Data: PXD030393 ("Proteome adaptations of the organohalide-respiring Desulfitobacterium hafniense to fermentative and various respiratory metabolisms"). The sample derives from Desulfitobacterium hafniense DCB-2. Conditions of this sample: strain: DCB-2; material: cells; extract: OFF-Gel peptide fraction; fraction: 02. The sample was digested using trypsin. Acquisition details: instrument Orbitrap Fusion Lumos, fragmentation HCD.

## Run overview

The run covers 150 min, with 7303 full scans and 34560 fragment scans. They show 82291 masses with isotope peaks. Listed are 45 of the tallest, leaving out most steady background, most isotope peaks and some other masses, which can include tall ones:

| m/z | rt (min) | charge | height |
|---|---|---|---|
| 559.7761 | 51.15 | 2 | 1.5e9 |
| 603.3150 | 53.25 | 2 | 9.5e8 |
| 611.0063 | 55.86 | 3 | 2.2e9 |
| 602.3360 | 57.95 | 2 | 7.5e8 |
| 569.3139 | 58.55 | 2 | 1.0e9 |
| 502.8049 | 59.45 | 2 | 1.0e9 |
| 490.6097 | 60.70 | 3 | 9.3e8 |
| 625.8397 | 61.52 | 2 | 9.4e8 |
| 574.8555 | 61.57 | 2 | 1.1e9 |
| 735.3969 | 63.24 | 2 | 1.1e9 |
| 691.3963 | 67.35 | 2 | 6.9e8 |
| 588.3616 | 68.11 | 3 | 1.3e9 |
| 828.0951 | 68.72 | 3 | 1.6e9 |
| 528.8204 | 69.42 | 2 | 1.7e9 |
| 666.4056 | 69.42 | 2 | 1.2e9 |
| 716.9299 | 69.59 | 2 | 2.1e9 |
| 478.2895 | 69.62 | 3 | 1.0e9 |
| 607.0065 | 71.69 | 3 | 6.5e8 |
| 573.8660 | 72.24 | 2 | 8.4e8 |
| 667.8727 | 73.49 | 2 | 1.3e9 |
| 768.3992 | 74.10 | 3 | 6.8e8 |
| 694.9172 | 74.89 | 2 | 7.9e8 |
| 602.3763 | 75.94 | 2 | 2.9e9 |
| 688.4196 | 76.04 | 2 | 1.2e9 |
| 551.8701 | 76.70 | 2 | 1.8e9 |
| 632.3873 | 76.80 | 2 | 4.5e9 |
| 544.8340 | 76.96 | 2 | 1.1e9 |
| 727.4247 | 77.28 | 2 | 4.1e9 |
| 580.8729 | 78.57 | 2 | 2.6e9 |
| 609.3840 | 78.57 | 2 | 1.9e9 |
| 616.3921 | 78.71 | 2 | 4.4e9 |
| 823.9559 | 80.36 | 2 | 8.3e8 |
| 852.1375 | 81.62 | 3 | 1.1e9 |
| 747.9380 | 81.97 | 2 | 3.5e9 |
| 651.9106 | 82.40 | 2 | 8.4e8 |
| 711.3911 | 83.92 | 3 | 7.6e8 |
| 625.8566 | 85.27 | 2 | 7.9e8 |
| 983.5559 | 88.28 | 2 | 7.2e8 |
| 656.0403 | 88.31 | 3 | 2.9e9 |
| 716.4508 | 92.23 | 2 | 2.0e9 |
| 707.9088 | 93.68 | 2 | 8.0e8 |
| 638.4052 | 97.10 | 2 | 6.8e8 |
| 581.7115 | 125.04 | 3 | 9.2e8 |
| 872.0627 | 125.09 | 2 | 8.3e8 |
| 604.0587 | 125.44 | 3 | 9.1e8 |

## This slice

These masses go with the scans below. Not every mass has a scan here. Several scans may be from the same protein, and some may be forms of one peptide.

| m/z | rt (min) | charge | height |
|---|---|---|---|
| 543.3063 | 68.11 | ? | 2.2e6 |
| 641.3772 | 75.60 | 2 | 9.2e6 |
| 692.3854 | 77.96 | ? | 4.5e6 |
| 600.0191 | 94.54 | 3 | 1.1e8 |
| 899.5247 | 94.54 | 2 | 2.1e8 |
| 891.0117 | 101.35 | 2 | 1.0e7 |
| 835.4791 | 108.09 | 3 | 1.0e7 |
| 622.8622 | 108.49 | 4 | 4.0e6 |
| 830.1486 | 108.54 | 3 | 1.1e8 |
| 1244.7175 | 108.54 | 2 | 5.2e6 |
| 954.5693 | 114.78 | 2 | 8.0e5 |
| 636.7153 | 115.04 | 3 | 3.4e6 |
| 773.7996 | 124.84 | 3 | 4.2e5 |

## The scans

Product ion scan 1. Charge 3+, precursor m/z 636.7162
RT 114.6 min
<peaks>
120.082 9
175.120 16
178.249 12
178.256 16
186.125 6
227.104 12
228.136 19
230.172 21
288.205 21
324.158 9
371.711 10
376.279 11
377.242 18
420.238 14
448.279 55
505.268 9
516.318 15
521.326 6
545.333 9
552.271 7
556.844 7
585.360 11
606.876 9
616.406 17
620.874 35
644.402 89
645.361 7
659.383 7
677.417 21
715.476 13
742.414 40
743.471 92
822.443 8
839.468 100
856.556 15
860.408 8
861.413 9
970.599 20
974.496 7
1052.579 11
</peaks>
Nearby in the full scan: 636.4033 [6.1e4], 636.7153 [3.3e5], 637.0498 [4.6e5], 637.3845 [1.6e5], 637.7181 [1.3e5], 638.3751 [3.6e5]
What each peak is: 175.120 y1+ +R; 288.205 y2+ +L; 516.318 y4+ +VE; 645.361 y5+ +E; 742.414 y6+ +P; 371.711 y6++; 839.468 y7+ +P; 420.238 y7++; 1052.579 y9+ +NV; 377.242 b1+ +[TMT6plex]-F; 448.279 b2+ +A; 545.333 b3+ +P; 644.402 b4+ +V; 743.471 b5+ +V; 856.556 b6+ +L; 970.599 b7+ +N; 822.443 y7-NH3+; 616.406 a4+; 715.476 a5+; 227.104 internal PE; 228.136 internal LN; 324.158 internal PPE; 552.271 internal PPEVE; 120.082 imm F; 230.172 intact tag
Assignment: [TMT6plex]-FAPVVLNVPPEVELR (confident)

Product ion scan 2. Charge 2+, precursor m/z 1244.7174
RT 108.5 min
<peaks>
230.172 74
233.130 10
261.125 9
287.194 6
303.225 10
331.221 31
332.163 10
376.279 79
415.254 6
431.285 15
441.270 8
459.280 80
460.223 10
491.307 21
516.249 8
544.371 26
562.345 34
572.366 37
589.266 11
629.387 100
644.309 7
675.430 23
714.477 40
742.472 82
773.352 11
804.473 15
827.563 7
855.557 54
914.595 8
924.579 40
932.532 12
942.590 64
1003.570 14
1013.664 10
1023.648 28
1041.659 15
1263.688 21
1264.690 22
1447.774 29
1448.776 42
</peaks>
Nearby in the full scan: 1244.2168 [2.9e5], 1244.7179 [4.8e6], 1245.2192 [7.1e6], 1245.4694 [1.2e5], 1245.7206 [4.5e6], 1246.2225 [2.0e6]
What each peak is: 376.279 y1+ +K[TMT6plex]; 491.307 y2+ +D; 562.345 y3+ +A; 675.430 y4+ +I; 804.473 y5+ +E; 932.532 y6+ +Q; 1003.570 y7+ +A; 1263.688 y9+ +PY; 1447.774 y11+ +PS; 331.221 b1+ +[TMT6plex]-T; 459.280 b2+ +Q; 572.366 b3+ +I; 629.387 b4+ +G; 742.472 b5+ +I; 855.557 b6+ +I; 942.590 b7+ +S; 1041.659 b8+ +V; 441.270 b2-H2O+; 924.579 b7-H2O+; 1023.648 b8-H2O+; 303.225 a1+; 431.285 a2+; 544.371 a3+; 714.477 a5+; 827.563 a6+; 914.595 a7+; 1013.664 a8+; 233.130 internal PY-CO; 261.125 internal PY; 332.163 internal PYA; 460.223 internal PYAQ; 516.249 internal PSPYA; 589.266 internal PYAQE; 644.309 internal PSPYAQ; 230.172 intact tag; 1264.690 y9+ 13C; 1448.776 y11+ 13C
Assignment: [TMT6plex]-TQIGIISVPSPYAQEIADK[TMT6plex] (confident)

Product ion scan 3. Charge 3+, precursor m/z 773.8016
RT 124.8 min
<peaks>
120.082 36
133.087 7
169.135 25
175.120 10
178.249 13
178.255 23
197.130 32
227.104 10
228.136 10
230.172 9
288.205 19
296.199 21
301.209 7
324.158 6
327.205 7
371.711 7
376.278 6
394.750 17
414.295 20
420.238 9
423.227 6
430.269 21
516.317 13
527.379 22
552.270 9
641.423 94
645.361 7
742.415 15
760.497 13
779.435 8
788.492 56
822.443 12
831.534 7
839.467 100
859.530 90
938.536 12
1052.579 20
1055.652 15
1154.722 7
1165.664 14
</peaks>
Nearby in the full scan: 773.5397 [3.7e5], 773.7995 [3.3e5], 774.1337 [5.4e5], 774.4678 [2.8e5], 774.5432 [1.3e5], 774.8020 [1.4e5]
Relative to scan 1, the neutral mass is about 411.26 Da heavier. Recurring here: scan 1's y2+, y4+, y5+, y6+, y6++, y7+, y7++ and y9+. Moved by the same mass: that scan's b1+ to 788.492 (b5+ here), b2+ to 859.530 (b6+ here), b4+ to 1055.652 (b8+ here), b5+ to 1154.722 (b9+ here).
What each peak is: 175.120 y1+ +R; 288.205 y2+ +L; 516.317 y4+ +VE; 645.361 y5+ +E; 742.415 y6+ +P; 371.711 y6++; 839.467 y7+ +P; 420.238 y7++; 938.536 y8+ +V; 1052.579 y9+ +N; 1165.664 y10+ +L; 301.209 b1+ +[TMT6plex]-A; 414.295 b2+ +I; 527.379 b3+ +L; 641.423 b4+ +N; 788.492 b5+ +F; 859.530 b6+ +A; 1055.652 b8+ +PV; 1154.722 b9+ +V; 822.443 y7-NH3+; 760.497 a5+; 831.534 a6+; 169.135 internal PV-CO; 197.130 internal PV; 227.104 internal PE; 228.136 internal LN; 296.199 internal PVV; 324.158 internal PPE; 327.205 internal VLN; 423.227 internal VPPE; 552.270 internal PPEVE; 120.082 imm F; 230.172 intact tag
Assignment: [TMT6plex]-AILNFAPVVLNVPPEVELR (confident)

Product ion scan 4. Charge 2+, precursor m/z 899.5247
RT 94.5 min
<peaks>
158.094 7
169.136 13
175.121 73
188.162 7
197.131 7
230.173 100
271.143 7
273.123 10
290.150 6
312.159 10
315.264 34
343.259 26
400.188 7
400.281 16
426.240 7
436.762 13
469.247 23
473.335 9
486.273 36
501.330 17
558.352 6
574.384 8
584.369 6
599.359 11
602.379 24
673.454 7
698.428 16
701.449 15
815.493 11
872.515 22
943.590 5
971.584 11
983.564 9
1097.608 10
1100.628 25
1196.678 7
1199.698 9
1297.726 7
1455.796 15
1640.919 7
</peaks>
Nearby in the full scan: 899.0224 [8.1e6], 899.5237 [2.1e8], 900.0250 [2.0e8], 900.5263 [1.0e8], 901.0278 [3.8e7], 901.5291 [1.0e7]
What each peak is: 175.121 y1+ +R; 290.150 y2+ +D; 486.273 y4+ +PV; 599.359 y5+ +L; 698.428 y6+ +V; 983.564 y9+ +GVE; 1097.608 y10+ +N; 1196.678 y11+ +V; 1297.726 y12+ +T; 1455.796 y14+ +GT; 343.259 b1+ +[TMT6plex]-I; 400.281 b2+ +G; 501.330 b3+ +T; 602.379 b4+ +T; 701.449 b5+ +V; 815.493 b6+ +N; 872.515 b7+ +G; 971.584 b8+ +V; 1100.628 b9+ +E; 1199.698 b10+ +V; 158.094 y1-NH3+; 273.123 y2-NH3+; 469.247 y4-NH3+; 584.369 b4-H2O+; 315.264 a1+; 473.335 a3+; 574.384 a4+; 673.454 a5+; 943.590 a8+; 169.136 internal PV-CO; 197.131 internal PV; 271.143 internal VNG; 312.159 internal PVD; 400.188 internal NGVE; 230.173 intact tag
Assignment: [TMT6plex]-IGTTVNGVEVLPVDR (confident)

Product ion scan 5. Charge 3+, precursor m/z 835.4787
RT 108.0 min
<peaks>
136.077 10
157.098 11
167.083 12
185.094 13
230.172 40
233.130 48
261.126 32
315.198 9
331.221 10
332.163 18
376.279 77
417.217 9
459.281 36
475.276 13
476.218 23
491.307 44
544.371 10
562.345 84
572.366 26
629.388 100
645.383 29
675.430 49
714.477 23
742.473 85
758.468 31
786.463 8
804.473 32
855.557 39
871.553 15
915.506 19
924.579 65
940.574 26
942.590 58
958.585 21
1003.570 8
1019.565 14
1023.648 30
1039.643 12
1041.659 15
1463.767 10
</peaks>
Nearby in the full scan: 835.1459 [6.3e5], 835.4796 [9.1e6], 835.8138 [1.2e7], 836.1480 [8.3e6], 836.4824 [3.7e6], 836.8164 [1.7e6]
What each peak is: 376.279 y1+ +K[TMT6plex]; 491.307 y2+ +D; 562.345 y3+ +A; 675.430 y4+ +I; 804.473 y5+ +E; 1003.570 y7+ +AQ; 1463.767 y11+; 331.221 b1+ +[TMT6plex]-T; 459.281 b2+ +Q; 572.366 b3+ +I; 629.388 b4+ +G; 742.473 b5+ +I; 855.557 b6+ +I; 942.590 b7+ +S; 1041.659 b8+ +V; 786.463 y5-H2O+; 915.506 y6-NH3+; 924.579 b7-H2O+; 1023.648 b8-H2O+; 544.371 a3+; 714.477 a5+; 157.098 internal PS-CO; 167.083 internal PS-H2O; 185.094 internal PS; 476.218 internal P[Oxidation]YAQ; 136.077 imm Y; 230.172 intact tag
Assignment: [TMT6plex]-TQIGIISVPSP[Oxidation]YAQEIADK[TMT6plex] (unlikely) or [TMT6plex]-TQIGIISVP[Oxidation]SPYAQEIADK[TMT6plex] (unlikely)
The doubt is over which residue is modified.

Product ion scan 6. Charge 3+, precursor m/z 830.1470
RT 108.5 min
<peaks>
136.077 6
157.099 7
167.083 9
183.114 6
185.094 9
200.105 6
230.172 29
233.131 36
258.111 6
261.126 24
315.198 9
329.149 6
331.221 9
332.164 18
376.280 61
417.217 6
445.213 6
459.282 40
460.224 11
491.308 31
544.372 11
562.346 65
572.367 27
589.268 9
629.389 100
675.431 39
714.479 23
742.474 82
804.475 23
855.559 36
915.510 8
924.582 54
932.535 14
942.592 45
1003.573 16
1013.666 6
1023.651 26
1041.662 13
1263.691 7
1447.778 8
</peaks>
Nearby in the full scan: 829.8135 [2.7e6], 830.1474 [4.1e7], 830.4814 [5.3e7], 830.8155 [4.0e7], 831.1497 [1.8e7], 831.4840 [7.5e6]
Same neutral mass as scan 2, at another charge and at about the same time. The peaks in common include scan 2's y2+, y3+, y4+, y5+, y6+, y7+, y9+ and y11+.
What each peak is: 376.280 y1+ +K[TMT6plex]; 491.308 y2+ +D; 562.346 y3+ +A; 675.431 y4+ +I; 804.475 y5+ +E; 932.535 y6+ +Q; 1003.573 y7+ +A; 1263.691 y9+ +PY; 1447.778 y11+ +PS; 331.221 b1+ +[TMT6plex]-T; 459.282 b2+ +Q; 572.367 b3+ +I; 629.389 b4+ +G; 742.474 b5+ +I; 855.559 b6+ +I; 942.592 b7+ +S; 1041.662 b8+ +V; 915.510 y6-NH3+; 924.582 b7-H2O+; 1023.651 b8-H2O+; 544.372 a3+; 714.479 a5+; 1013.666 a8+; 157.099 internal PS-CO; 167.083 internal PS-H2O; 185.094 internal PS; 200.105 internal AQ; 233.131 internal PY-CO; 258.111 internal QE; 261.126 internal PY; 329.149 internal AQE; 332.164 internal PYA; 445.213 internal PSPY; 460.224 internal PYAQ; 589.268 internal PYAQE; 136.077 imm Y; 230.172 intact tag
Assignment: [TMT6plex]-TQIGIISVPSPYAQEIADK[TMT6plex] (confident)

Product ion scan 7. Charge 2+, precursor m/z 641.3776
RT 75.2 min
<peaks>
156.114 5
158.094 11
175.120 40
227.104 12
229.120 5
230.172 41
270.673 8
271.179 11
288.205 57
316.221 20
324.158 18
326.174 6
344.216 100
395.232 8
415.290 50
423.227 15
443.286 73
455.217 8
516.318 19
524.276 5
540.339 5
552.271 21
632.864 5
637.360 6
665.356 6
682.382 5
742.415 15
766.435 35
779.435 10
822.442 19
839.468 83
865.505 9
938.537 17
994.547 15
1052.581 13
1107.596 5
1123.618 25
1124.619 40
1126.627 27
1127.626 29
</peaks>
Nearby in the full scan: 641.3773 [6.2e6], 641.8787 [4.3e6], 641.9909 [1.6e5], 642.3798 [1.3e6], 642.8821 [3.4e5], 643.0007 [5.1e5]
Against scan 1, the neutral mass is about 626.39 Da lighter. The peaks in common include that scan's y1+, y2+, y4+, y6+ and y7+. Moved by the same mass: that scan's b7+ to 344.216 (b1+ here).
What each peak is: 175.120 y1+ +R; 288.205 y2+ +L; 516.318 y4+ +VE; 742.415 y6+ +PE; 839.468 y7+ +P; 938.537 y8+ +V; 344.216 b1+ +[TMT6plex]-N; 443.286 b2+ +V; 540.339 b3+ +P; 766.435 b5+ +PE; 865.505 b6+ +V; 994.547 b7+ +E; 158.094 y1-NH3+; 271.179 y2-NH3+; 822.442 y7-NH3+; 316.221 a1+; 415.290 a2+; 632.864 parent-NH3++; 227.104 internal PE; 229.120 internal EV; 324.158 internal PPE; 326.174 internal PEV; 423.227 internal VPPE; 455.217 internal PEVE; 552.271 internal PPEVE; 665.356 internal PPEVEL; 230.172 intact tag
Assignment: [TMT6plex]-NVPPEVELR (confident)

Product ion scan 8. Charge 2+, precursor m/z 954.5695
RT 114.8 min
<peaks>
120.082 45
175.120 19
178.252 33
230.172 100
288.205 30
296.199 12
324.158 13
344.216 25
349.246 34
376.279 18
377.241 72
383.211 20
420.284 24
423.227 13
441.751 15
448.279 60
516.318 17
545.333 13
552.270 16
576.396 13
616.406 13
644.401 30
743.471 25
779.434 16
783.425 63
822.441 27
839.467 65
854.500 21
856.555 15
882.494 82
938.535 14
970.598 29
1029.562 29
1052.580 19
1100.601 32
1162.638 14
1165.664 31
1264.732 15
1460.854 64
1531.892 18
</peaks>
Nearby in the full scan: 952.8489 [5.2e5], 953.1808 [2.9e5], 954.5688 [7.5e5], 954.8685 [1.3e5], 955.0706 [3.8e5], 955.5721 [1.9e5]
The same neutral mass as scan 1, at another charge and at about the same time. Shared peaks include scan 1's b5+, b6+, b7+, y1+, y2+, y4+, y7+ and y9+.
What each peak is: 175.120 y1+ +R; 288.205 y2+ +L; 516.318 y4+ +VE; 839.467 y7+ +PPE; 938.535 y8+ +V; 1052.580 y9+ +N; 1165.664 y10+ +L; 1264.732 y11+ +V; 1460.854 y13+ +PV; 1531.892 y14+ +A; 377.241 b1+ +[TMT6plex]-F; 448.279 b2+ +A; 545.333 b3+ +P; 644.401 b4+ +V; 743.471 b5+ +V; 856.555 b6+ +L; 970.598 b7+ +N; 822.441 y7-NH3+; 349.246 a1+; 420.284 a2+; 616.406 a4+; 296.199 internal PVV; 324.158 internal PPE; 423.227 internal VPPE; 552.270 internal PPEVE; 120.082 imm F; 230.172 intact tag
Assignment: [TMT6plex]-FAPVVLNVPPEVELR (confident)

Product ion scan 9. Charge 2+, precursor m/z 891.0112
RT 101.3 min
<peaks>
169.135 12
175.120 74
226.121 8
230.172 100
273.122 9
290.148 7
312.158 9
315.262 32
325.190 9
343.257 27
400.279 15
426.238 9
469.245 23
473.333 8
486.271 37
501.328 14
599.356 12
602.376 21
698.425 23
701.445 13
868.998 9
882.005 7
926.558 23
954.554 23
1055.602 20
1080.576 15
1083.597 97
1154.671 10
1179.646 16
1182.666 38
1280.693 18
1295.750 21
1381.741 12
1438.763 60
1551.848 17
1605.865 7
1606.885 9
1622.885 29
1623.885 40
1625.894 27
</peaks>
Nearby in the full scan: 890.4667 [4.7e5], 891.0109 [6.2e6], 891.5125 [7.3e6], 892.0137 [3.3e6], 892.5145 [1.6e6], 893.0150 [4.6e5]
Compared with scan 4, this peptide measures about 17.03 Da lighter. The peaks in common include that scan's b3+, b4+, b5+, y1+, y2+, y4+, y5+ and y6+. Moved by the same mass: that scan's b8+ to 954.554, b9+ to 1083.597, b10+ to 1182.666, y10+ to 1080.576, y11+ to 1179.646.
What each peak is: 175.120 y1+ +R; 290.148 y2+ +D; 486.271 y4+ +PV; 599.356 y5+ +L; 698.425 y6+ +V; 1080.576 y10+; 1179.646 y11+ +V; 1280.693 y12+ +T; 1381.741 y13+ +T; 1438.763 y14+ +G; 343.257 b1+ +[TMT6plex]-I; 400.279 b2+ +G; 501.328 b3+ +T; 602.376 b4+ +T; 701.445 b5+ +V; 954.554 b8+ +N[Ammonia-loss]GV; 1083.597 b9+ +E; 1182.666 b10+ +V; 1295.750 b11+ +L; 273.122 y2-NH3+; 469.245 y4-NH3+; 315.262 a1+; 473.333 a3+; 926.558 a8+; 1055.602 a9+; 1154.671 a10+; 882.005 parent-H2O++; 312.158 internal PVD; 230.172 intact tag
Assignment: [TMT6plex]-IGTTVN[Ammonia-loss]GVEVLPVDR (likely)

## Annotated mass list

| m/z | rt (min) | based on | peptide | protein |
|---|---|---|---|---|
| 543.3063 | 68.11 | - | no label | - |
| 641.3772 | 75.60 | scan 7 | [TMT6plex]-NVPPEVELR | rex |
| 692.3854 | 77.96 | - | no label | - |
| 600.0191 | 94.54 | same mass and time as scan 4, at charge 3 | [TMT6plex]-IGTTVNGVEVLPVDR | rex |
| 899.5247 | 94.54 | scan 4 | [TMT6plex]-IGTTVNGVEVLPVDR | rex |
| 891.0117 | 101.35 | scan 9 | [TMT6plex]-IGTTVN[Ammonia-loss]GVEVLPVDR (uncertain) | rex, if the peptide is right |
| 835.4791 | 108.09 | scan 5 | [TMT6plex]-TQIGIISVPSP[Oxidation]YAQEIADK[TMT6plex] (only a guess) | rex, if the peptide is right |
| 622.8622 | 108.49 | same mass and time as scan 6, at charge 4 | [TMT6plex]-TQIGIISVPSPYAQEIADK[TMT6plex] | rex |
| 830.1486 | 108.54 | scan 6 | [TMT6plex]-TQIGIISVPSPYAQEIADK[TMT6plex] | rex |
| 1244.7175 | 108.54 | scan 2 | [TMT6plex]-TQIGIISVPSPYAQEIADK[TMT6plex] | rex |
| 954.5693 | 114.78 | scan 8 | [TMT6plex]-FAPVVLNVPPEVELR | rex |
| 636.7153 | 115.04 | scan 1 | [TMT6plex]-FAPVVLNVPPEVELR | rex |
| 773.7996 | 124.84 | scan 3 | [TMT6plex]-AILNFAPVVLNVPPEVELR | rex |

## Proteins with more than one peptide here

- Scans 1, 2, 3, 4, 6, 7 and 8: 5 peptides of Redox-sensing transcriptional repressor Rex (rex, B8FVF9). These scans cover residues 122-136, 146-164 and 172-190 of its 210 residues. Scans 5 and 9 may belong here too.